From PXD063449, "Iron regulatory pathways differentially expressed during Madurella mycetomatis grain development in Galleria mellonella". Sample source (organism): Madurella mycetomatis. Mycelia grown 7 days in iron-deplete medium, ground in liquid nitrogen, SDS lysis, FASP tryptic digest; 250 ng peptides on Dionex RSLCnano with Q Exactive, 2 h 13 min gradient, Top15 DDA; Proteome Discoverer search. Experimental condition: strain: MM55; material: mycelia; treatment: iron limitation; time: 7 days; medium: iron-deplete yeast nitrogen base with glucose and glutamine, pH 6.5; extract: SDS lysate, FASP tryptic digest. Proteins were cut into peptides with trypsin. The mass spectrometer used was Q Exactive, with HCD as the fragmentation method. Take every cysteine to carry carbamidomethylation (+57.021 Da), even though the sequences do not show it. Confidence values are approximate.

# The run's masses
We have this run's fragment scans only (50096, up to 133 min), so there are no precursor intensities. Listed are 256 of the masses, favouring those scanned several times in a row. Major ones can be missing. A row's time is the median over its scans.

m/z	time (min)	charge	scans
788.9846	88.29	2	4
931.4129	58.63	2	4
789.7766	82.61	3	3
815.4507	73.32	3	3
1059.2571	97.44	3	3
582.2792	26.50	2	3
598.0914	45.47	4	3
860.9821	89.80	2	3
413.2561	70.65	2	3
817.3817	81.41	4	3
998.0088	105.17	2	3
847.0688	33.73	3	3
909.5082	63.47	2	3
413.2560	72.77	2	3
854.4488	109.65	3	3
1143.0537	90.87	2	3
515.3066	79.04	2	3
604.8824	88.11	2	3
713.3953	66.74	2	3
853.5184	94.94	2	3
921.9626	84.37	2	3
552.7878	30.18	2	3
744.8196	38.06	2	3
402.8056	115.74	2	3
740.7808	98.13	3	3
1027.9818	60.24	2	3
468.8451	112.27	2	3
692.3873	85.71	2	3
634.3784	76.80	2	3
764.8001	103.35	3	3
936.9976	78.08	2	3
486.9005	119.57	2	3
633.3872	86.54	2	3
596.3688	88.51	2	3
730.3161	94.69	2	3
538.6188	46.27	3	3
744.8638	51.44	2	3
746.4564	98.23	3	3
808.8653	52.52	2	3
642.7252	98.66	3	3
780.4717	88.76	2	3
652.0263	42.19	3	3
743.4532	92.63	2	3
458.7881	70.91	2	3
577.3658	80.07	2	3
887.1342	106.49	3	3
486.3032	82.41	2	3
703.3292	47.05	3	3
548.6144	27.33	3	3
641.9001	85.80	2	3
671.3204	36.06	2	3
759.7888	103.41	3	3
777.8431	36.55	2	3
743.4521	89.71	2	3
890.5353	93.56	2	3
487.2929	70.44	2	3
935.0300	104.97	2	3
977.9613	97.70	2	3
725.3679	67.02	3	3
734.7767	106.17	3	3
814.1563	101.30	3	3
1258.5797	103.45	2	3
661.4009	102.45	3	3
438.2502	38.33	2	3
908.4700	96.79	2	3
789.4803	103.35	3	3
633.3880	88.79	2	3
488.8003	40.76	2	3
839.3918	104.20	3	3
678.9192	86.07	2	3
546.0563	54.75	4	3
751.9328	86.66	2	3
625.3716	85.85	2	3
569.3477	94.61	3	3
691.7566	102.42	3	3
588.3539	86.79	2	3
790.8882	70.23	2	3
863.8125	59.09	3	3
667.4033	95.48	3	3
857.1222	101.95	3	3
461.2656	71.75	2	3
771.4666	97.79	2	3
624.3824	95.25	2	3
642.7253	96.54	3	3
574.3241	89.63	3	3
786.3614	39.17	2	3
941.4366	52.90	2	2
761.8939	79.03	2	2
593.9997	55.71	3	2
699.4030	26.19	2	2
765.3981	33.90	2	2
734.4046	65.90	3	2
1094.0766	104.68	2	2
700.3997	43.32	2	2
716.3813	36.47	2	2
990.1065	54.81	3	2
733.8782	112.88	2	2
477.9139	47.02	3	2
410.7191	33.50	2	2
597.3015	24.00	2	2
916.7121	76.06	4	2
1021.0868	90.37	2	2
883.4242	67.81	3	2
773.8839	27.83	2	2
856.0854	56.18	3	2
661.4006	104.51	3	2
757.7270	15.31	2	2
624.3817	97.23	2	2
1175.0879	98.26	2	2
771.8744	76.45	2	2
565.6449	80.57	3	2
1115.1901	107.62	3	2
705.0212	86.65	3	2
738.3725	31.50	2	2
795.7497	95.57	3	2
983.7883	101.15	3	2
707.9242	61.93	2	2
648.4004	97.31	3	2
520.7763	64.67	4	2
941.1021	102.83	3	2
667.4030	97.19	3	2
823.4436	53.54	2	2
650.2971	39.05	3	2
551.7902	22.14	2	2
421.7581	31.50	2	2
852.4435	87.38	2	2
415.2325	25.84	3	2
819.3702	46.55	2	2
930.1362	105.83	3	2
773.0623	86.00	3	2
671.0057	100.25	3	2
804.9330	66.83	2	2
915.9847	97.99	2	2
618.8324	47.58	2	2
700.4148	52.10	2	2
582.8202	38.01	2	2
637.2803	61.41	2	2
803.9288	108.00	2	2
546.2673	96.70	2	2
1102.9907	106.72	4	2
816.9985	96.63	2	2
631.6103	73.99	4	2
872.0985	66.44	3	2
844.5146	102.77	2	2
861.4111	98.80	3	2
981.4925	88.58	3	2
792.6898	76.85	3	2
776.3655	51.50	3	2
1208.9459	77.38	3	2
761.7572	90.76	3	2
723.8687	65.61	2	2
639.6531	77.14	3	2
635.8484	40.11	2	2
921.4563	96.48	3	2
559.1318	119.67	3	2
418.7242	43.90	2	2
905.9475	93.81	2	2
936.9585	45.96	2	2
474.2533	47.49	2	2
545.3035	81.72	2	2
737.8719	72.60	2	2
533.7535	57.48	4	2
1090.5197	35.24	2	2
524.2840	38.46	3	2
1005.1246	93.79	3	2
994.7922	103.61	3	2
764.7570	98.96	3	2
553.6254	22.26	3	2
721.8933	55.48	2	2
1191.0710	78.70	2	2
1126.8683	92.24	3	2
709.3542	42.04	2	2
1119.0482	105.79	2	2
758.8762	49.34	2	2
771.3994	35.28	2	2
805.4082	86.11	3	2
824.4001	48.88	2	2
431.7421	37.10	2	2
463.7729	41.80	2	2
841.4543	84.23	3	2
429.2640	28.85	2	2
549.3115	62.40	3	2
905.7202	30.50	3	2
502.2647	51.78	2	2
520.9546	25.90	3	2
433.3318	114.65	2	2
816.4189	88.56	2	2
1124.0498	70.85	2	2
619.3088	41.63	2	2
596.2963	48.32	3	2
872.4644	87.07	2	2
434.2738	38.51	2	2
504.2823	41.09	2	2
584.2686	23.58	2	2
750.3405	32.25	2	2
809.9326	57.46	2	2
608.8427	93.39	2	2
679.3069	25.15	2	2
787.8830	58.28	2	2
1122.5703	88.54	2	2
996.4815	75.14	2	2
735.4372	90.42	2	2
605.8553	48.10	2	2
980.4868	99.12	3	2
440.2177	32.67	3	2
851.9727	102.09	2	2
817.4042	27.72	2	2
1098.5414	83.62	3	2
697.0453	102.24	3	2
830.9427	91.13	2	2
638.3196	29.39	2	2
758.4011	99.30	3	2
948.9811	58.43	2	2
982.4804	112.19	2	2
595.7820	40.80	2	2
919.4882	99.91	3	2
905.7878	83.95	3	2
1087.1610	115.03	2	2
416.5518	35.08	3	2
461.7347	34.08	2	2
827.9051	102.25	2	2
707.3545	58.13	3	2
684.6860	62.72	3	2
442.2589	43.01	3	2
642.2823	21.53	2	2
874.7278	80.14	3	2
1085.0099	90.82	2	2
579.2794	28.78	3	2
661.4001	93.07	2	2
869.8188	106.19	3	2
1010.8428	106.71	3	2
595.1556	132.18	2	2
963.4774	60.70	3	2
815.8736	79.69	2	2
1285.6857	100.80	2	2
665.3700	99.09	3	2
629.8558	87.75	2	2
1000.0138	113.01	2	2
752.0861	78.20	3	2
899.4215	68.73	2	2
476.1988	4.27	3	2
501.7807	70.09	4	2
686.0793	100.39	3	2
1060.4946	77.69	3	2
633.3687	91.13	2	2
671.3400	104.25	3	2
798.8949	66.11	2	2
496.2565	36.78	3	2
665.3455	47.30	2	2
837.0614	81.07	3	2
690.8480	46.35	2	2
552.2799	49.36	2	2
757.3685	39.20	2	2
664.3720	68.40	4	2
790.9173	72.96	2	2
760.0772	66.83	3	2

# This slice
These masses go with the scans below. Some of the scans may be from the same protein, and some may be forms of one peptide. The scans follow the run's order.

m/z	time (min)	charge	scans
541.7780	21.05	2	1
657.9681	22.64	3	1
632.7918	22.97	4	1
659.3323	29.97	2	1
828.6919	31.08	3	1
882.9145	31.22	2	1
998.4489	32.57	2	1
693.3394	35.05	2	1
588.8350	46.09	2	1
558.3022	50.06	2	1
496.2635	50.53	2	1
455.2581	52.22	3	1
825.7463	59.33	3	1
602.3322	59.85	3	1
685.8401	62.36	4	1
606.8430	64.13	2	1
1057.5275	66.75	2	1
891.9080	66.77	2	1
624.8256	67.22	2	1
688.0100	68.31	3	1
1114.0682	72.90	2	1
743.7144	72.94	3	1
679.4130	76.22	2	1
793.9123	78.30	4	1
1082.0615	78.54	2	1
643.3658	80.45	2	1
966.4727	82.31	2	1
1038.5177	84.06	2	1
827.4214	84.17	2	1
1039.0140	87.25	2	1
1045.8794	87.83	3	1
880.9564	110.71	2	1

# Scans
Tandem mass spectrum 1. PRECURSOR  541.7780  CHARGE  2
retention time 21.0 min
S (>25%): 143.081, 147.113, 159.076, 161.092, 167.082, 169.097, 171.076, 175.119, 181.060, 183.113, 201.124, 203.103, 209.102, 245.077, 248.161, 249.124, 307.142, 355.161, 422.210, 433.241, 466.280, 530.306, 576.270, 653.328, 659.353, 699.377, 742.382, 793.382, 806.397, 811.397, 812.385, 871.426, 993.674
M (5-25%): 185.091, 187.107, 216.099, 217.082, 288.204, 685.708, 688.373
Identified fragments:
| m/z | ion |
|---|---|
| 147.11 | y1 |
| 248.16 | y2 |
| 433.24 | y4 |
| 653.33 | y6 |
| 811.40 | y8 |
| 159.08 | b2 |
| 793.38 | y8-H2O |
| 216.10 | internal GTG |
Match: TGLGTGYGQTK
Estimated confidence: high
Source protein: Alpha-aminoadipate reductase (MMYC01_203516, A0A175W7A4)

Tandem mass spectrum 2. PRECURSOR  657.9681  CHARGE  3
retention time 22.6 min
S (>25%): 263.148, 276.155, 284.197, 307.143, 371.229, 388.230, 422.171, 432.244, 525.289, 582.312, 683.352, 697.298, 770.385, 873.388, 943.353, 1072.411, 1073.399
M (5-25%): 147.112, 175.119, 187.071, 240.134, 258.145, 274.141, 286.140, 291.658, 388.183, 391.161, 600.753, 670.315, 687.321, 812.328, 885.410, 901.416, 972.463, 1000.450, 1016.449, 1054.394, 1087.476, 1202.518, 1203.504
Identified fragments:
| m/z | ion |
|---|---|
| 175.12 | y1 |
| 388.23 | y4 |
| 525.29 | y5 |
| 263.15 | y5++ |
| 582.31 | y6 |
| 291.66 | y6++ |
| 683.35 | y7 |
| 770.39 | y8 |
| 885.41 | y9 |
| 1000.45 | y10 |
| 187.07 | b2 |
| 873.39 | b8 |
| 972.46 | b9 |
| 1087.48 | b10 |
| 1202.52 | b11 |
| 697.30 | b6-H2O |
| 812.33 | b16-H2O++ |
| 240.13 | internal TGV-H2O |
| 258.15 | internal TGV |
Match: ADADRWTGVDDSTGHGVGR
Estimated confidence: high
Source protein: Alpha-aminoadipate reductase (MMYC01_203516, A0A175W7A4)

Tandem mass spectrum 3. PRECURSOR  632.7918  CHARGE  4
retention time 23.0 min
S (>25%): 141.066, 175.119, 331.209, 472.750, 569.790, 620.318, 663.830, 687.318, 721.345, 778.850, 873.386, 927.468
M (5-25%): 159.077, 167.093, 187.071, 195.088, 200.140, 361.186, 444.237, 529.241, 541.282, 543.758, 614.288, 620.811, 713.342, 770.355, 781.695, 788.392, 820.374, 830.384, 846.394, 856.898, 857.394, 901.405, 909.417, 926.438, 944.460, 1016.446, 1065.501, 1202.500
Against scan 2, this peptide measures about 556.26 Da heavier. Shared peaks include that scan's b2, b8, b11 and y1. Moved by the same mass, divided by the ion's charge: that scan's y5++ to 541.28 (y10++ here), y6++ to 569.79 (y11++ here).
Identified fragments:
| m/z | ion |
|---|---|
| 175.12 | y1 |
| 331.21 | y3 |
| 788.39 | y7 |
| 444.24 | y8++ |
| 472.75 | y9++ |
| 541.28 | y10++ |
| 361.19 | y10+++ |
| 569.79 | y11++ |
| 620.32 | y12++ |
| 663.83 | y13++ |
| 721.35 | y14++ |
| 778.85 | y15++ |
| 856.90 | y17++ |
| 187.07 | b2 |
| 529.24 | b5 |
| 873.39 | b8 |
| 1202.50 | b11 |
| 927.47 | y9-NH3 |
| 770.36 | y15-NH3++ |
| 159.08 | a2 |
| 167.09 | internal GH-CO |
| 195.09 | internal GH |
| 857.39 | y17++ iso1 |
Match: ADADRWTGVDDSTGHGVGREDVGR
Estimated confidence: high
Source protein: Alpha-aminoadipate reductase (MMYC01_203516, A0A175W7A4)

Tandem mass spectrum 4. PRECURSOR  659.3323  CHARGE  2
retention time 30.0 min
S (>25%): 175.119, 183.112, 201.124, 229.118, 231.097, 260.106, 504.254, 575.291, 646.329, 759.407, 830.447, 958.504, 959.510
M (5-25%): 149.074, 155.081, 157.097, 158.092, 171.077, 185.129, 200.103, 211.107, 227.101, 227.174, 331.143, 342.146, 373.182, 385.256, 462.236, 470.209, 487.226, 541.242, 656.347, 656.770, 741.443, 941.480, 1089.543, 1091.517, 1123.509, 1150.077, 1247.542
Identified fragments:
| m/z | ion |
|---|---|
| 175.12 | y1 |
| 504.25 | y6 |
| 575.29 | y7 |
| 646.33 | y8 |
| 759.41 | y9 |
| 830.45 | y10 |
| 958.50 | y11 |
| 1089.54 | y12 |
| 229.12 | b2 |
| 158.09 | y1-NH3 |
| 373.18 | y4-NH3 |
| 487.23 | y6-NH3 |
| 941.48 | y11-NH3 |
| 211.11 | b2-H2O |
| 342.15 | b3-H2O |
| 470.21 | b4-H2O |
| 541.24 | b5-H2O |
| 201.12 | a2 |
| 185.13 | internal AL |
| 200.10 | internal QA |
| 260.11 | internal MQ |
| 331.14 | internal MQA |
Match: EVMQALAAGGTGGR
Estimated confidence: high
Source protein: Alpha-aminoadipate reductase (MMYC01_203516, A0A175W7A4)

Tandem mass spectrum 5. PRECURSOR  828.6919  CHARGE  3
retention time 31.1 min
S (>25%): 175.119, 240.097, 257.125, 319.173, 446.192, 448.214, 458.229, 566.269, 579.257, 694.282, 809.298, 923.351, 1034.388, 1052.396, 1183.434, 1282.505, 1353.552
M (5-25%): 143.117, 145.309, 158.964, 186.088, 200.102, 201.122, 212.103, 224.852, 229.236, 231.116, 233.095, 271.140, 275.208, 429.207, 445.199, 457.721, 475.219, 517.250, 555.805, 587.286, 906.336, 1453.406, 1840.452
Identified fragments:
| m/z | ion |
|---|---|
| 175.12 | y1 |
| 319.17 | y3 |
| 448.21 | y4 |
| 579.26 | y5 |
| 694.28 | y6 |
| 923.35 | y8 |
| 1052.40 | y9 |
| 1183.43 | y10 |
| 1282.51 | y11 |
| 1353.55 | y12 |
| 201.12 | b2 |
| 458.23 | b4 |
| 1034.39 | y9-H2O |
| 186.09 | internal GQ |
| 200.10 | internal QA |
| 231.12 | internal VM |
| 257.13 | internal QQ |
| 271.14 | internal QAA |
Match: LSEQQTSTGQAAVMENDDMEGSR
Estimated confidence: high
Source protein: Alpha-aminoadipate reductase (MMYC01_203516, A0A175W7A4)

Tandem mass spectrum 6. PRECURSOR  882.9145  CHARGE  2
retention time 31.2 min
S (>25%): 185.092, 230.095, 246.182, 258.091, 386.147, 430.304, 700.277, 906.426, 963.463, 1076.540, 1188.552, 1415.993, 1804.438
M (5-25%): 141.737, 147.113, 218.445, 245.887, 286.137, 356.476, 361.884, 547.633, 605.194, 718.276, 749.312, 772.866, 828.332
Identified fragments:
| m/z | ion |
|---|---|
| 147.11 | y1 |
| 246.18 | y2 |
| 430.30 | y4 |
| 963.46 | y10 |
| 1076.54 | y11 |
| 772.87 | y15-H2O++ |
| 185.09 | b2-H2O |
| 286.14 | b3-H2O |
| 230.10 | internal PC-CO |
| 258.09 | internal PC |
| 386.15 | internal PCQ |
Match: TTTPCQLGGCGSDAIVK
Estimated confidence: fairly high
Source protein: NADH-ubiquinone oxidoreductase 24 kDa subunit, mitochondrial (MMYC01_203252, A0A175W7J8)

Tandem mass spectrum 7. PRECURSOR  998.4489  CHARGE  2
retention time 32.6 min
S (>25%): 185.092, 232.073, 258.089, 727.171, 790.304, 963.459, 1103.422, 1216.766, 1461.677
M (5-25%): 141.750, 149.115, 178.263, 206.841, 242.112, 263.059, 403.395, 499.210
Identified fragments:
| m/z | ion |
|---|---|
| 963.46 | y10 |
| 1461.68 | y14 |
| 232.07 | b2 |
Match: ACTTTPCQLGGCGSDAIVK
Estimated confidence: low
Source protein: NADH-ubiquinone oxidoreductase 24 kDa subunit, mitochondrial (MMYC01_203252, A0A175W7J8), if the peptide is right

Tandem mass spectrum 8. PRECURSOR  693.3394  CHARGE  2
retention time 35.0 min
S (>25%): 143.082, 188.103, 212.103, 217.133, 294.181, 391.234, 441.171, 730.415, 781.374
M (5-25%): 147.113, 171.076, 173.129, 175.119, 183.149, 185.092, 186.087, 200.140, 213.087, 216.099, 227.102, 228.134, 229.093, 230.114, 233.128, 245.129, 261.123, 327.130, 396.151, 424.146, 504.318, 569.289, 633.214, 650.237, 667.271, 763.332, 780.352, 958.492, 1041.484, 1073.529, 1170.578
Identified fragments:
| m/z | ion |
|---|---|
| 147.11 | y1 |
| 294.18 | y2 |
| 391.23 | y3 |
| 504.32 | y4 |
| 730.42 | y6 |
| 958.49 | y8 |
| 1073.53 | y9 |
| 1170.58 | y10 |
| 216.10 | b2 |
| 188.10 | a2 |
| 327.13 | internal PDN |
| 441.17 | internal PDNN |
| 667.27 | internal PDNNPE |
Match: NTPDNNPEIPFK
Estimated confidence: high
Source protein: NADH-ubiquinone oxidoreductase 24 kDa subunit, mitochondrial (MMYC01_203252, A0A175W7J8)

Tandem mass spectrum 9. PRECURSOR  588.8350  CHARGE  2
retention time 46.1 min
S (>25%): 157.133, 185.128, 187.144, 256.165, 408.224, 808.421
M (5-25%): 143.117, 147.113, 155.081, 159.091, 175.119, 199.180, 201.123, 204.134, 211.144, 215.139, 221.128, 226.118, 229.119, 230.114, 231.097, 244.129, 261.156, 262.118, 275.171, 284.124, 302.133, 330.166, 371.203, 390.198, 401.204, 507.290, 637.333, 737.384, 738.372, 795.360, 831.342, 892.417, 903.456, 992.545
Identified fragments: no ion series assigned
Match: unassigned

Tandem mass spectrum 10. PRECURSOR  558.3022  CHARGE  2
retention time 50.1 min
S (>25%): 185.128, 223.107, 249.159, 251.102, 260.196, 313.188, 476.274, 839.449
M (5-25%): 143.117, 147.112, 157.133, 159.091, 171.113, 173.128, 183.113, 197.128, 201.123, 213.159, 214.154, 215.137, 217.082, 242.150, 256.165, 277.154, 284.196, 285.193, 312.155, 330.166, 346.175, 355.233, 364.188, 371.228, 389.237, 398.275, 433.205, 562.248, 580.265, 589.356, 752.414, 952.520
Identified fragments:
| m/z | ion |
|---|---|
| 147.11 | y1 |
| 260.20 | y2 |
| 389.24 | y3 |
| 476.27 | y4 |
| 589.36 | y5 |
| 752.41 | y6 |
| 839.45 | y7 |
| 952.52 | y8 |
| 277.15 | b2 |
| 364.19 | b3 |
| 371.23 | y3-H2O |
| 346.18 | b3-H2O |
| 249.16 | a2 |
| 173.13 | internal LS-CO |
| 183.11 | internal LS-H2O |
| 201.12 | internal LS |
| 217.08 | internal SE |
| 223.11 | internal SY-CO |
| 251.10 | internal SY |
| 312.16 | internal LSE-H2O |
| 330.17 | internal LSE |
Match: YLSYLSELK
Estimated confidence: high
Source protein: Alpha-aminoadipate reductase (MMYC01_203516, A0A175W7A4)

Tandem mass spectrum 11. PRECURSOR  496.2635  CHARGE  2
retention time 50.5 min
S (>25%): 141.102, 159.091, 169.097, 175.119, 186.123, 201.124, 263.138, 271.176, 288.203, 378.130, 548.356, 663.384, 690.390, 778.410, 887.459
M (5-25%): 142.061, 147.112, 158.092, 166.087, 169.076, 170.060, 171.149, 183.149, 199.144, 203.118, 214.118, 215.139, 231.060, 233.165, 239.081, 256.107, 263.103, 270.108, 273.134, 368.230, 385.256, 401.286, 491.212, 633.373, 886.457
Identified fragments:
| m/z | ion |
|---|---|
| 175.12 | y1 |
| 288.20 | y2 |
| 401.29 | y3 |
| 548.36 | y4 |
| 663.38 | y5 |
| 778.41 | y6 |
| 214.12 | b2 |
| 158.09 | y1-NH3 |
| 271.18 | y2-NH3 |
| 186.12 | a2 |
| 231.06 | internal DD |
| 263.10 | internal DF |
| 378.13 | internal DDF |
| 491.21 | internal DDFL |
Match: NVDDFLIR
Estimated confidence: high
Source protein: Alpha-aminoadipate reductase (MMYC01_203516, A0A175W7A4)

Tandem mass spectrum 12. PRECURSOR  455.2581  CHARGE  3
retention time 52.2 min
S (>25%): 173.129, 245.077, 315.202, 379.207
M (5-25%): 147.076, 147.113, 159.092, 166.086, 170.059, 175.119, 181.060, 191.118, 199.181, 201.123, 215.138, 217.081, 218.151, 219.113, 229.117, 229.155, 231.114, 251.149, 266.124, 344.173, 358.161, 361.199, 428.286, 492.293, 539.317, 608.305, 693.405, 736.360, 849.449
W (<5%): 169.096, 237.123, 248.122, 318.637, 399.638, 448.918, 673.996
Identified fragments:
| m/z | ion |
|---|---|
| 147.11 | y1 |
| 218.15 | y2 |
| 315.20 | y3 |
| 428.29 | y4 |
| 693.41 | y6 |
| 201.12 | b2 |
| 539.32 | y5-NH3 |
| 173.13 | a2 |
| 358.16 | internal LDE |
| 379.21 | internal LHQ |
| 492.29 | internal LLHQ |
Match: SLDELLHQLPAK
Estimated confidence: fairly high
Source protein: Alpha-aminoadipate reductase (MMYC01_203516, A0A175W7A4)

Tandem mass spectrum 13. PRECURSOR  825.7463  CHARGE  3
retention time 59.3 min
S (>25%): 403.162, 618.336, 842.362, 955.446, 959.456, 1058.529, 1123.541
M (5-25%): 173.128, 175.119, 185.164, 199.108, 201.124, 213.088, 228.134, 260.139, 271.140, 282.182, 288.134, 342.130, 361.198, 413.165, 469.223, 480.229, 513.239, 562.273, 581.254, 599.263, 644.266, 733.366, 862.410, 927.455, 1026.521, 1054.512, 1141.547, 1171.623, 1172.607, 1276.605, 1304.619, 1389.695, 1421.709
Identified fragments:
| m/z | ion |
|---|---|
| 175.12 | y1 |
| 361.20 | y2 |
| 618.34 | y4 |
| 733.37 | y5 |
| 862.41 | y6 |
| 959.46 | y7 |
| 480.23 | y7++ |
| 1058.53 | y8 |
| 1171.62 | y9 |
| 1421.71 | y11 |
| 644.27 | b5 |
| 842.36 | b7 |
| 955.45 | b8 |
| 1054.51 | b9 |
| 1141.55 | b10 |
| 1304.62 | b11 |
| 413.17 | b7-NH3++ |
| 469.22 | b8-H2O++ |
| 1123.54 | b10-H2O |
| 562.27 | b10-H2O++ |
| 927.46 | a8 |
| 1026.52 | a9 |
| 199.11 | internal PT |
| 342.13 | internal PED |
Match: DRNEEPTLVSYIVPEDKEWR
Estimated confidence: high
Source protein: Alpha-aminoadipate reductase (MMYC01_203516, A0A175W7A4)

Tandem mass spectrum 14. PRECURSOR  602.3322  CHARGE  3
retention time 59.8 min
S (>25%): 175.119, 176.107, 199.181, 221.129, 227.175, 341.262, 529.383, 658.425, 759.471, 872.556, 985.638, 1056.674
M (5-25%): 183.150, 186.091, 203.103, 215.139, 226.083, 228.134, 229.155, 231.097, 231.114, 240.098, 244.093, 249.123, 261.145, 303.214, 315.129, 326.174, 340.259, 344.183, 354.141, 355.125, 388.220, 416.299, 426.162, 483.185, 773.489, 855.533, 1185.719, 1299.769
Identified fragments:
| m/z | ion |
|---|---|
| 175.12 | y1 |
| 303.21 | y2 |
| 416.30 | y3 |
| 529.38 | y4 |
| 658.43 | y5 |
| 759.47 | y6 |
| 872.56 | y7 |
| 985.64 | y8 |
| 1056.67 | y9 |
| 1185.72 | y10 |
| 1299.77 | y11 |
| 249.12 | b2 |
| 855.53 | y7-NH3 |
| 231.11 | b2-H2O |
| 221.13 | a2 |
| 199.18 | internal II-CO |
| 203.10 | internal TE-CO |
| 215.14 | internal IT |
| 226.08 | internal NE-H2O |
| 227.18 | internal II |
| 231.10 | internal TE |
| 244.09 | internal NE |
| 315.13 | internal NEA |
| 326.17 | internal ITE-H2O |
| 344.18 | internal ITE |
Match: FTEQNEAIITEILKR
Estimated confidence: high
Source protein: NADH-ubiquinone oxidoreductase 24 kDa subunit, mitochondrial (MMYC01_203252, A0A175W7J8)

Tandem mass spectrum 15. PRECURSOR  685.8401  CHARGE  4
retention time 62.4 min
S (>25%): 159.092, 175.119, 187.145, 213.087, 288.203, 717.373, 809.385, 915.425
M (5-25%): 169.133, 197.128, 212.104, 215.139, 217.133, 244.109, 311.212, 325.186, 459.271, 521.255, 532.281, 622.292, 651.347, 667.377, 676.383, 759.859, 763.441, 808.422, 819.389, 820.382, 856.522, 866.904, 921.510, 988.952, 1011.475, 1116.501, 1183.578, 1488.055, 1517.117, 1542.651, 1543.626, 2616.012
Identified fragments:
| m/z | ion |
|---|---|
| 175.12 | y1 |
| 288.20 | y2 |
| 532.28 | y4 |
| 819.39 | y7 |
| 759.86 | y13++ |
| 809.39 | y14++ |
| 866.90 | y15++ |
| 915.43 | y16++ |
| 988.95 | y17++ |
| 667.38 | b6 |
| 325.19 | b3-H2O |
Match: VDKPNLPFPDVAERVEDASEEDLR
Estimated confidence: fairly high
Source protein: Alpha-aminoadipate reductase (MMYC01_203516, A0A175W7A4)

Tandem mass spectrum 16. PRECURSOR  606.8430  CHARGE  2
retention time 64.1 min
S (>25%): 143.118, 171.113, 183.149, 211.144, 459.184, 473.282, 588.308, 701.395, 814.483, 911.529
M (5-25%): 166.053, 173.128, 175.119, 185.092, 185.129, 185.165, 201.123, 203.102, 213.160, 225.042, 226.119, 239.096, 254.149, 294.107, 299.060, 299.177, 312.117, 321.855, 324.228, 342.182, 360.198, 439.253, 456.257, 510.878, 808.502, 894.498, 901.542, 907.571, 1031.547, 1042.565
Identified fragments:
| m/z | ion |
|---|---|
| 175.12 | y1 |
| 360.20 | y3 |
| 473.28 | y4 |
| 588.31 | y5 |
| 701.40 | y6 |
| 814.48 | y7 |
| 911.53 | y8 |
| 1042.57 | y9 |
| 171.11 | b2 |
| 456.26 | y4-NH3 |
| 894.50 | y8-NH3 |
| 143.12 | a2 |
| 183.15 | internal PL-CO |
| 211.14 | internal PL |
| 324.23 | internal PLL |
| 342.18 | internal MPL |
| 439.25 | internal PLLD |
Match: AVMPLLDLGQR
Estimated confidence: high
Source protein: NADH-ubiquinone oxidoreductase 24 kDa subunit, mitochondrial (MMYC01_203252, A0A175W7J8)

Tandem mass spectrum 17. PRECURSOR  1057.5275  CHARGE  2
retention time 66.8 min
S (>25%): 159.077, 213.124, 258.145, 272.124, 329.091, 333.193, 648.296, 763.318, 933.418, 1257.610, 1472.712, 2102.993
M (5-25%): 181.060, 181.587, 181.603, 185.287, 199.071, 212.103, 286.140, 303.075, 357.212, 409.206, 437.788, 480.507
Identified fragments:
| m/z | ion |
|---|---|
| 333.19 | y2 |
| 648.30 | y5 |
| 763.32 | y6 |
| 933.42 | y8 |
| 1257.61 | y11 |
| 1472.71 | y13 |
| 159.08 | b2 |
| 258.15 | b3 |
| 357.21 | b4 |
| 212.10 | internal PN |
| 272.12 | internal VGD |
| 286.14 | internal GDL |
Match: SAVVGDLSQPNLGIDEDAWK
Estimated confidence: fairly high
Source protein: Alpha-aminoadipate reductase (MMYC01_203516, A0A175W7A4)

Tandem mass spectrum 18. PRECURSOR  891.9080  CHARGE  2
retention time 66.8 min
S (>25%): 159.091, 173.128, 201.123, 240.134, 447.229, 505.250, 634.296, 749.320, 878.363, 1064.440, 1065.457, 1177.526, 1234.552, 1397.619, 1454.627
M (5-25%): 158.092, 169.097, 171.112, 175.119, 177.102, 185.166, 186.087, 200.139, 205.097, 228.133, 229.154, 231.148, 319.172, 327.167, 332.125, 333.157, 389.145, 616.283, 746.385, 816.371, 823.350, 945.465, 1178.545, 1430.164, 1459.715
Identified fragments:
| m/z | ion |
|---|---|
| 175.12 | y1 |
| 319.17 | y3 |
| 505.25 | y4 |
| 634.30 | y5 |
| 749.32 | y6 |
| 878.36 | y7 |
| 1064.44 | y8 |
| 1177.53 | y9 |
| 1234.55 | y10 |
| 1397.62 | y11 |
| 1454.63 | y12 |
| 201.12 | b2 |
| 158.09 | y1-NH3 |
| 616.28 | y5-H2O |
| 173.13 | a2 |
| 171.11 | internal GL |
| 186.09 | internal QG |
| 159.09 | Imm-W |
Match: SLQGYGLWEDEWSGR
Estimated confidence: high
Source protein: Alpha-aminoadipate reductase (MMYC01_203516, A0A175W7A4)

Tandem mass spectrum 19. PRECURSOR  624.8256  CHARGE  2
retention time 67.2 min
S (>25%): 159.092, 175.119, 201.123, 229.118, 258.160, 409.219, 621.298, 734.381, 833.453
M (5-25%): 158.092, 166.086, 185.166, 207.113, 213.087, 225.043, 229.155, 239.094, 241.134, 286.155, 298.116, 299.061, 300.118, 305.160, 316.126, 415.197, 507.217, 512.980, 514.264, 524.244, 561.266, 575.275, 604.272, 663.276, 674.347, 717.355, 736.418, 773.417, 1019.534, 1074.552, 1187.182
Identified fragments:
| m/z | ion |
|---|---|
| 175.12 | y1 |
| 409.22 | y3 |
| 524.24 | y4 |
| 621.30 | y5 |
| 734.38 | y6 |
| 833.45 | y7 |
| 1019.53 | y8 |
| 229.12 | b2 |
| 415.20 | b3 |
| 514.26 | b4 |
| 158.09 | y1-NH3 |
| 305.16 | y2-NH3 |
| 507.22 | y4-NH3 |
| 604.27 | y5-NH3 |
| 717.36 | y6-NH3 |
| 201.12 | a2 |
| 213.09 | internal PD |
| 258.16 | internal WV-CO |
| 286.16 | internal WV |
| 300.12 | internal PDS |
| 159.09 | Imm-W |
Match: VEWVIPDSFR at M+1
Estimated confidence: high
Source protein: Alpha-mannosidase (MMYC01_206418, A0A175W167)

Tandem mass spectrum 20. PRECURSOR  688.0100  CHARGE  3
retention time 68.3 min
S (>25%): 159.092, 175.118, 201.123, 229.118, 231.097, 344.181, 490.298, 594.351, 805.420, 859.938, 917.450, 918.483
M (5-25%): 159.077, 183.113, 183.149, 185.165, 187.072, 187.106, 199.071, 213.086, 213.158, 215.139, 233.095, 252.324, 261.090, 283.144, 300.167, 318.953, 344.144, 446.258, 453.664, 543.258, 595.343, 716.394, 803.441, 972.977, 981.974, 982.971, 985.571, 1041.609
Identified fragments:
| m/z | ion |
|---|---|
| 175.12 | y1 |
| 490.30 | y4 |
| 805.42 | y6 |
| 594.35 | y9++ |
| 859.94 | y14++ |
| 917.45 | y15++ |
| 981.97 | y16++ |
| 229.12 | b2 |
| 344.14 | b3 |
| 972.98 | y16-H2O++ |
| 201.12 | a2 |
| 159.08 | internal AS |
| 187.07 | internal DA |
| 213.09 | internal ET-H2O |
| 215.14 | internal TL |
| 231.10 | internal ET |
| 344.18 | internal ETL |
| 159.09 | Imm-W |
Match: VEDASEEDLRIWETLTR
Estimated confidence: high
Source protein: Alpha-aminoadipate reductase (MMYC01_203516, A0A175W7A4)

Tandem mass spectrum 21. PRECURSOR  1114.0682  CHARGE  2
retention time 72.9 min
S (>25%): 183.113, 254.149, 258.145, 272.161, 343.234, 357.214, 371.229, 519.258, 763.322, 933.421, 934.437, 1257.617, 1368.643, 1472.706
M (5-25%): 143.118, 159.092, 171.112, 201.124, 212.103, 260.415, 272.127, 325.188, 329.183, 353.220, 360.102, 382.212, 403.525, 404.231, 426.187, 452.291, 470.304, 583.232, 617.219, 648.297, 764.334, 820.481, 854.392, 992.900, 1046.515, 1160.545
Relative to scan 17, this peptide measures about 113.08 Da heavier. The peaks in common include that scan's y5, y6, y8, y11 and y13. Shifted by that mass: scan 17's b2 to 272.16 (b3 here), b3 to 371.23 (b4 here), b4 to 470.30 (b5 here).
Identified fragments:
| m/z | ion |
|---|---|
| 404.23 | y3 |
| 519.26 | y4 |
| 648.30 | y5 |
| 763.32 | y6 |
| 933.42 | y8 |
| 1046.52 | y9 |
| 1160.55 | y10 |
| 1257.62 | y11 |
| 1472.71 | y13 |
| 201.12 | b2 |
| 272.16 | b3 |
| 371.23 | b4 |
| 470.30 | b5 |
| 1368.64 | y12-NH3 |
| 183.11 | b2-H2O |
| 254.15 | b3-H2O |
| 353.22 | b4-H2O |
| 452.29 | b5-H2O |
| 343.23 | a4 |
| 143.12 | internal AV-CO |
| 171.11 | internal AV |
| 212.10 | internal PN |
| 258.15 | internal SAV |
| 272.13 | internal VGD |
| 325.19 | internal PNL |
| 329.18 | internal LSQ |
| 357.21 | internal SAVV |
| 360.10 | internal DED |
| 382.21 | internal PNLG |
| 159.09 | Imm-W |
Match: LSAVVGDLSQPNLGIDEDAWK
Estimated confidence: high
Source protein: Alpha-aminoadipate reductase (MMYC01_203516, A0A175W7A4)

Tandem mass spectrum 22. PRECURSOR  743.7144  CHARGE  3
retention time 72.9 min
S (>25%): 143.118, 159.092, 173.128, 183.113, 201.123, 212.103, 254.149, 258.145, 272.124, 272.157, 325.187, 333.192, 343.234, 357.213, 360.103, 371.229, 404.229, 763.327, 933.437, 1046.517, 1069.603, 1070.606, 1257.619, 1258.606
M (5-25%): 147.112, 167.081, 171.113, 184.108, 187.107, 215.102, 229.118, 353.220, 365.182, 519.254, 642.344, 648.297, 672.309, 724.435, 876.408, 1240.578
Identified fragments:
| m/z | ion |
|---|---|
| 147.11 | y1 |
| 333.19 | y2 |
| 404.23 | y3 |
| 519.25 | y4 |
| 648.30 | y5 |
| 763.33 | y6 |
| 876.41 | y7 |
| 933.44 | y8 |
| 1046.52 | y9 |
| 1257.62 | y11 |
| 201.12 | b2 |
| 272.16 | b3 |
| 371.23 | b4 |
| 642.34 | b7 |
| 1240.58 | y11-NH3 |
| 183.11 | b2-H2O |
| 254.15 | b3-H2O |
| 353.22 | b4-H2O |
| 173.13 | a2 |
| 343.23 | a4 |
| 143.12 | internal AV-CO |
| 171.11 | internal AV |
| 184.11 | internal PN-CO |
| 212.10 | internal PN |
| 229.12 | internal DL |
| 258.15 | internal SAV |
| 272.12 | internal VGD |
| 325.19 | internal PNL |
| 357.21 | internal SAVV |
| 360.10 | internal DED |
| 159.09 | Imm-W |
Match: LSAVVGDLSQPNLGIDEDAWK at M+2
Estimated confidence: high
Source protein: Alpha-aminoadipate reductase (MMYC01_203516, A0A175W7A4)

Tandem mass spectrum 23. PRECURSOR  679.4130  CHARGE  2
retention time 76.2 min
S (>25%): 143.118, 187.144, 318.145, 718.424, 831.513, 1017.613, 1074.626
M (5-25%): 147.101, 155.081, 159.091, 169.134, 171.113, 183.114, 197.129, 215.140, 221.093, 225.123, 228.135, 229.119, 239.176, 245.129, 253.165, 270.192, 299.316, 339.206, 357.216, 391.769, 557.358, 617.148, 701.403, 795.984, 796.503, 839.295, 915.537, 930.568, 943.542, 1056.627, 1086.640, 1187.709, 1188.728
Identified fragments:
| m/z | ion |
|---|---|
| 718.42 | y6 |
| 831.51 | y7 |
| 930.57 | y8 |
| 1017.61 | y9 |
| 1074.63 | y10 |
| 1187.71 | y11 |
| 171.11 | b2 |
| 796.50 | b8 |
| 701.40 | y6-NH3 |
| 1056.63 | y10-H2O |
| 143.12 | a2 |
| 155.08 | internal PG |
| 221.09 | internal GY |
| 270.19 | internal IR |
| 318.15 | internal PGY |
Match: GLLGSVIRPGYIL
Estimated confidence: high
Source protein: Alpha-aminoadipate reductase (MMYC01_203516, A0A175W7A4)

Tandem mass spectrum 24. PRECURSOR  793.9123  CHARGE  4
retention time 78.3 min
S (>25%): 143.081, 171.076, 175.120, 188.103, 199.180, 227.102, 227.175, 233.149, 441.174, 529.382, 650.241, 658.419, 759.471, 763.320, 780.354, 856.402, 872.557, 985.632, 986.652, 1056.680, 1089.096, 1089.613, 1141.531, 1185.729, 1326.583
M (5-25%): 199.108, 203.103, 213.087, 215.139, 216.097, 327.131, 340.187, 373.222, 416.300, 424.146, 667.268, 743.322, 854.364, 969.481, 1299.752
Identified fragments:
| m/z | ion |
|---|---|
| 175.12 | y1 |
| 416.30 | y3 |
| 529.38 | y4 |
| 658.42 | y5 |
| 759.47 | y6 |
| 872.56 | y7 |
| 985.63 | y8 |
| 1056.68 | y9 |
| 1185.73 | y10 |
| 1299.75 | y11 |
| 1089.10 | y18++ |
| 216.10 | b2 |
| 1141.53 | b20-H2O++ |
| 188.10 | a2 |
| 199.11 | internal TP |
| 199.18 | internal II-CO |
| 213.09 | internal PD |
| 215.14 | internal IT |
| 227.10 | internal PE |
| 227.18 | internal II |
| 327.13 | internal PDN |
| 340.19 | internal PEI |
| 373.22 | internal PFK |
| 441.17 | internal PDNN |
| 667.27 | internal PDNNPE |
Match: NTPDNNPEIPFKFTEQNEAIITEILKR at M+1
Estimated confidence: medium
Also possible: NTPDN[+0.9840]NPEIPFKFTEQNEAIITEILKR (very low); NTPDNN[+0.9840]PEIPFKFTEQNEAIITEILKR (very low)
The 1 Da shift has two readings: isotope or deamidation.
Source protein: NADH-ubiquinone oxidoreductase 24 kDa subunit, mitochondrial (MMYC01_203252, A0A175W7J8)

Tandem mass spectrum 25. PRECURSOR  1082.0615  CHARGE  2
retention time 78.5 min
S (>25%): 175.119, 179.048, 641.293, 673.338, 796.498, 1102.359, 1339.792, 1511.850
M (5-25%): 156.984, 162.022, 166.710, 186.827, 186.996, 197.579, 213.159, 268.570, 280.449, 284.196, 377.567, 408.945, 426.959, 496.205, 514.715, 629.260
Identified fragments:
| m/z | ion |
|---|---|
| 179.05 | y1 |
| 284.20 | b3 |
| 796.50 | b8 |
| 1339.79 | b13 |
| 1511.85 | b15 |
Match: GLLGSVIRPGYILGDSETGVC
Estimated confidence: fairly high
Source protein: Alpha-aminoadipate reductase (MMYC01_203516, A0A175W7A4)

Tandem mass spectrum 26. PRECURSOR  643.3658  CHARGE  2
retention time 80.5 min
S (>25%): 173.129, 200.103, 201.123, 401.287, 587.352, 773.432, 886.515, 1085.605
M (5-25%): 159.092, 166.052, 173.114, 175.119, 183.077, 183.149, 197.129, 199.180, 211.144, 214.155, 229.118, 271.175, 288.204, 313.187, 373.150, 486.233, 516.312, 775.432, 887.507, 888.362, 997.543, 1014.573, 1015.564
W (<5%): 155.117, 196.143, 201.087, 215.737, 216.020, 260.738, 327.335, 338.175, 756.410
Identified fragments:
| m/z | ion |
|---|---|
| 175.12 | y1 |
| 288.20 | y2 |
| 401.29 | y3 |
| 516.31 | y4 |
| 587.35 | y5 |
| 773.43 | y6 |
| 886.52 | y7 |
| 1014.57 | y8 |
| 1085.61 | y9 |
| 201.12 | b2 |
| 271.18 | y2-NH3 |
| 756.41 | y6-NH3 |
| 997.54 | y8-NH3 |
| 173.13 | a2 |
| 200.10 | internal AQ |
| 229.12 | internal DL |
| 313.19 | internal AQL |
| 373.15 | internal WAD |
| 486.23 | internal LWAD |
| 159.09 | Imm-W |
Match: TVAQLWADLIR
Estimated confidence: high
Source protein: Alpha-aminoadipate reductase (MMYC01_203516, A0A175W7A4)

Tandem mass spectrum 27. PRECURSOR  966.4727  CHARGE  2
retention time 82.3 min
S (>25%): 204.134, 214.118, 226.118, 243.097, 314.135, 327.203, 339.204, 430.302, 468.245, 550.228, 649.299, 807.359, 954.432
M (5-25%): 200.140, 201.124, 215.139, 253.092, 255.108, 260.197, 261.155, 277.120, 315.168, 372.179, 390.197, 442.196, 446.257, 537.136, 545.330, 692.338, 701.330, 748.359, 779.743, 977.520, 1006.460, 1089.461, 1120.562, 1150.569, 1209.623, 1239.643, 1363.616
Identified fragments:
| m/z | ion |
|---|---|
| 204.13 | y2 |
| 261.16 | y3 |
| 390.20 | y4 |
| 550.23 | y5 |
| 649.30 | y6 |
| 748.36 | y7 |
| 1006.46 | y9 |
| 1363.62 | y12 |
| 214.12 | b2 |
| 327.20 | b3 |
| 372.18 | internal ELE |
Match: VNLLEDELEEVVCEGGK
Estimated confidence: fairly high
Source protein: Alpha-mannosidase (MMYC01_206418, A0A175W167)

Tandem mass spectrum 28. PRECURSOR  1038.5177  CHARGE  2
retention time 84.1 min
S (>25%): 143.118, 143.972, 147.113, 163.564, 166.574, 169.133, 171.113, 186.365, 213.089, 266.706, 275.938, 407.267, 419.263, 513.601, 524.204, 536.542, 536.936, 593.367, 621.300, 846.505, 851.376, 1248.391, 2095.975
Identified fragments:
| m/z | ion |
|---|---|
| 147.11 | y1 |
| 407.27 | y3 |
| 593.37 | y5 |
| 846.51 | y8 |
| 171.11 | b2 |
| 143.12 | a2 |
Match: GLADVEDNGVEMGPVSVFLK
Estimated confidence: fairly high
Source protein: Alpha-aminoadipate reductase (MMYC01_203516, A0A175W7A4)

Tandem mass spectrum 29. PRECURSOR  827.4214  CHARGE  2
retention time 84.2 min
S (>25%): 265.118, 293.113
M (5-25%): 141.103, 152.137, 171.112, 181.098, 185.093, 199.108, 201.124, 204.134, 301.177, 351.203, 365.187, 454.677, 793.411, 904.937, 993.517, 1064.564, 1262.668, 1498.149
Identified fragments:
| m/z | ion |
|---|---|
| 204.13 | y2 |
| 351.20 | y3 |
| 793.41 | y7 |
| 993.52 | y9 |
| 1064.56 | y10 |
| 1262.67 | y12 |
| 293.11 | b2 |
| 265.12 | a2 |
| 171.11 | internal PT-CO |
| 181.10 | internal PT-H2O |
| 199.11 | internal PT |
| 201.12 | internal SL |
Match: YEVPTASLVDDLFGK
Estimated confidence: high
Source protein: Translation factor GUF1, mitochondrial (MMYC01_207888, A0A175VY67)

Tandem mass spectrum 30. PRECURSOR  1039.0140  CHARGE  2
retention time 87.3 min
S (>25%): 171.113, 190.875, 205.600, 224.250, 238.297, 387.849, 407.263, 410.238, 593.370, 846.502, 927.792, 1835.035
Against scan 28, this peptide measures about 0.99 Da heavier. Recurring here: that scan's b2, y3, y5 and y8.
Identified fragments:
| m/z | ion |
|---|---|
| 407.26 | y3 |
| 593.37 | y5 |
| 846.50 | y8 |
| 171.11 | b2 |
Match: GLADVEDN[+0.9840]GVEMGPVSVFLK
Estimated confidence: low
Source protein: Alpha-aminoadipate reductase (MMYC01_203516, A0A175W7A4), if the peptide is right

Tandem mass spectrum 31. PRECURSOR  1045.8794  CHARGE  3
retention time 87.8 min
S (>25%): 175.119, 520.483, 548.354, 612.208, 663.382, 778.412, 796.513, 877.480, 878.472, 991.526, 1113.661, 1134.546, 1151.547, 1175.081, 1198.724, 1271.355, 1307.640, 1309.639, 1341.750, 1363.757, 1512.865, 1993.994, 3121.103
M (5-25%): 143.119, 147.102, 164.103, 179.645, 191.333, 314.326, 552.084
Against scan 11, this peptide measures about 2144.10 Da heavier. Shared peaks include that scan's y1, y4, y5 and y6.
Identified fragments:
| m/z | ion |
|---|---|
| 175.12 | y1 |
| 548.35 | y4 |
| 663.38 | y5 |
| 778.41 | y6 |
| 877.48 | y7 |
| 991.53 | y8 |
| 1151.55 | y9 |
| 1307.64 | y11 |
| 796.51 | b8 |
| 1113.66 | b11 |
| 1134.55 | y9-NH3 |
| 143.12 | a2 |
Match: GLLGSVIRPGYILGDSETGVCNVDDFLIR
Estimated confidence: fairly high
Source protein: Alpha-aminoadipate reductase (MMYC01_203516, A0A175W7A4)

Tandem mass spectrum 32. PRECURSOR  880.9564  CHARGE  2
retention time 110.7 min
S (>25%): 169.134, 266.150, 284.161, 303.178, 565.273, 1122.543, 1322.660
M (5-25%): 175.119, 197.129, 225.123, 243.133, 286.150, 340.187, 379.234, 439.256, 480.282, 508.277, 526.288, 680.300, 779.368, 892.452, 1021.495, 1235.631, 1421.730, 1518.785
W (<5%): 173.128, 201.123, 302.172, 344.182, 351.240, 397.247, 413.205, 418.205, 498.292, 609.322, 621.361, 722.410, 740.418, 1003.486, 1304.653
Identified fragments:
| m/z | ion |
|---|---|
| 175.12 | y1 |
| 303.18 | y2 |
| 418.21 | y3 |
| 565.27 | y4 |
| 680.30 | y5 |
| 779.37 | y6 |
| 892.45 | y7 |
| 1021.50 | y8 |
| 1122.54 | y9 |
| 1235.63 | y10 |
| 1322.66 | y11 |
| 1421.73 | y12 |
| 1518.79 | y13 |
| 243.13 | b2 |
| 340.19 | b3 |
| 439.26 | b4 |
| 526.29 | b5 |
| 740.42 | b7 |
| 286.15 | y2-NH3 |
| 1003.49 | y8-H2O |
| 1304.65 | y11-H2O |
| 225.12 | b2-H2O |
| 508.28 | b5-H2O |
| 621.36 | b6-H2O |
| 722.41 | b7-H2O |
| 498.29 | a5 |
| 169.13 | internal PV-CO |
| 173.13 | internal SL-CO |
| 197.13 | internal PV |
| 201.12 | internal SL |
| 266.15 | internal PVS-H2O |
| 284.16 | internal PVS |
| 302.17 | internal SLT |
| 344.18 | internal LTE |
| 397.25 | internal LPVS |
Match: [+42.0106]-SLPVSLTELVDFDQR
Estimated confidence: high
Source protein: Phosphatidyl-N-methylethanolamine N-methyltransferase (MMYC01_205520, A0A175W475)

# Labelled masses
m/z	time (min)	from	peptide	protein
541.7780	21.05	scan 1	TGLGTGYGQTK	Alpha-aminoadipate reductase (A0A175W7A4)
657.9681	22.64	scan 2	ADADRWTGVDDSTGHGVGR	Alpha-aminoadipate reductase (A0A175W7A4)
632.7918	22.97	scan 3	ADADRWTGVDDSTGHGVGREDVGR	Alpha-aminoadipate reductase (A0A175W7A4)
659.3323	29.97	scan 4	EVMQALAAGGTGGR	Alpha-aminoadipate reductase (A0A175W7A4)
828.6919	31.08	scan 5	LSEQQTSTGQAAVMENDDMEGSR	Alpha-aminoadipate reductase (A0A175W7A4)
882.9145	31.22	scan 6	TTTPCQLGGCGSDAIVK	NADH-ubiquinone oxidoreductase 24 kDa subunit, mitochondrial (A0A175W7J8)
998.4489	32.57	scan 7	ACTTTPCQLGGCGSDAIVK (uncertain)	NADH-ubiquinone oxidoreductase 24 kDa subunit, mitochondrial (A0A175W7J8), if the peptide is right
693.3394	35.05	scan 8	NTPDNNPEIPFK	NADH-ubiquinone oxidoreductase 24 kDa subunit, mitochondrial (A0A175W7J8)
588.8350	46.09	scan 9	unassigned	-
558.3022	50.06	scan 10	YLSYLSELK	Alpha-aminoadipate reductase (A0A175W7A4)
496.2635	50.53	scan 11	NVDDFLIR	Alpha-aminoadipate reductase (A0A175W7A4)
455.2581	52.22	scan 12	SLDELLHQLPAK	Alpha-aminoadipate reductase (A0A175W7A4)
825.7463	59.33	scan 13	DRNEEPTLVSYIVPEDKEWR	Alpha-aminoadipate reductase (A0A175W7A4)
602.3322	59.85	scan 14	FTEQNEAIITEILKR	NADH-ubiquinone oxidoreductase 24 kDa subunit, mitochondrial (A0A175W7J8)
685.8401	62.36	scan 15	VDKPNLPFPDVAERVEDASEEDLR	Alpha-aminoadipate reductase (A0A175W7A4)
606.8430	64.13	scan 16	AVMPLLDLGQR	NADH-ubiquinone oxidoreductase 24 kDa subunit, mitochondrial (A0A175W7J8)
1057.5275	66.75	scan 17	SAVVGDLSQPNLGIDEDAWK	Alpha-aminoadipate reductase (A0A175W7A4)
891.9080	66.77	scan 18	SLQGYGLWEDEWSGR	Alpha-aminoadipate reductase (A0A175W7A4)
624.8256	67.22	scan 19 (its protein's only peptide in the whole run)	VEWVIPDSFR at M+1	Alpha-mannosidase (A0A175W167) (rests on one peptide)
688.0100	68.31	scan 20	VEDASEEDLRIWETLTR	Alpha-aminoadipate reductase (A0A175W7A4)
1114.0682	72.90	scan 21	LSAVVGDLSQPNLGIDEDAWK	Alpha-aminoadipate reductase (A0A175W7A4)
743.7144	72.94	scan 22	LSAVVGDLSQPNLGIDEDAWK at M+2	Alpha-aminoadipate reductase (A0A175W7A4)
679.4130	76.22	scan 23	GLLGSVIRPGYIL	Alpha-aminoadipate reductase (A0A175W7A4)
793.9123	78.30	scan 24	NTPDNNPEIPFKFTEQNEAIITEILKR at M+1 (uncertain)	NADH-ubiquinone oxidoreductase 24 kDa subunit, mitochondrial (A0A175W7J8)
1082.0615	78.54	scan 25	GLLGSVIRPGYILGDSETGVC	Alpha-aminoadipate reductase (A0A175W7A4)
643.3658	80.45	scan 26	TVAQLWADLIR	Alpha-aminoadipate reductase (A0A175W7A4)
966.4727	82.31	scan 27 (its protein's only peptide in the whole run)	VNLLEDELEEVVCEGGK	Alpha-mannosidase (A0A175W167) (rests on one peptide)
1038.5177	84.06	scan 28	GLADVEDNGVEMGPVSVFLK	Alpha-aminoadipate reductase (A0A175W7A4)
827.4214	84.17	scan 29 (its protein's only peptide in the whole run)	YEVPTASLVDDLFGK	Translation factor GUF1, mitochondrial (A0A175VY67) (rests on one peptide)
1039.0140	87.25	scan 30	GLADVEDN[+0.9840]GVEMGPVSVFLK (uncertain)	Alpha-aminoadipate reductase (A0A175W7A4), if the peptide is right
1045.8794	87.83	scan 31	GLLGSVIRPGYILGDSETGVCNVDDFLIR	Alpha-aminoadipate reductase (A0A175W7A4)
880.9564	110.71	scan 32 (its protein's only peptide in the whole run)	[+42.0106]-SLPVSLTELVDFDQR	Phosphatidyl-N-methylethanolamine N-methyltransferase (A0A175W475) (rests on one peptide)

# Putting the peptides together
- Scans 1, 2, 3, 4, 5, 10, 11, 12, 13, 15, 17, 18, 20, 21, 22, 23, 25, 26, 28 and 31: 19 peptides of Alpha-aminoadipate reductase (MMYC01_203516, A0A175W7A4). These scans cover residues 518-537, 544-563, 603-633, 637-647, 726-737, 801-836, 901-934, 948-976, 1106-1138 and 1156-1169 of its 1173 residues. Scan 30 may belong here too.
- Scans 6, 8, 14, 16 and 24: 5 peptides of NADH-ubiquinone oxidoreductase 24 kDa subunit, mitochondrial (MMYC01_203252, A0A175W7J8). These scans cover residues 47-73, 82-92 and 140-156 of its 262 residues. Scan 7 may belong here too.
- Scans 19 and 27: 2 peptides of Alpha-mannosidase (MMYC01_206418, A0A175W167). These scans cover residues 151-160 and 1049-1065 of its 1083 residues.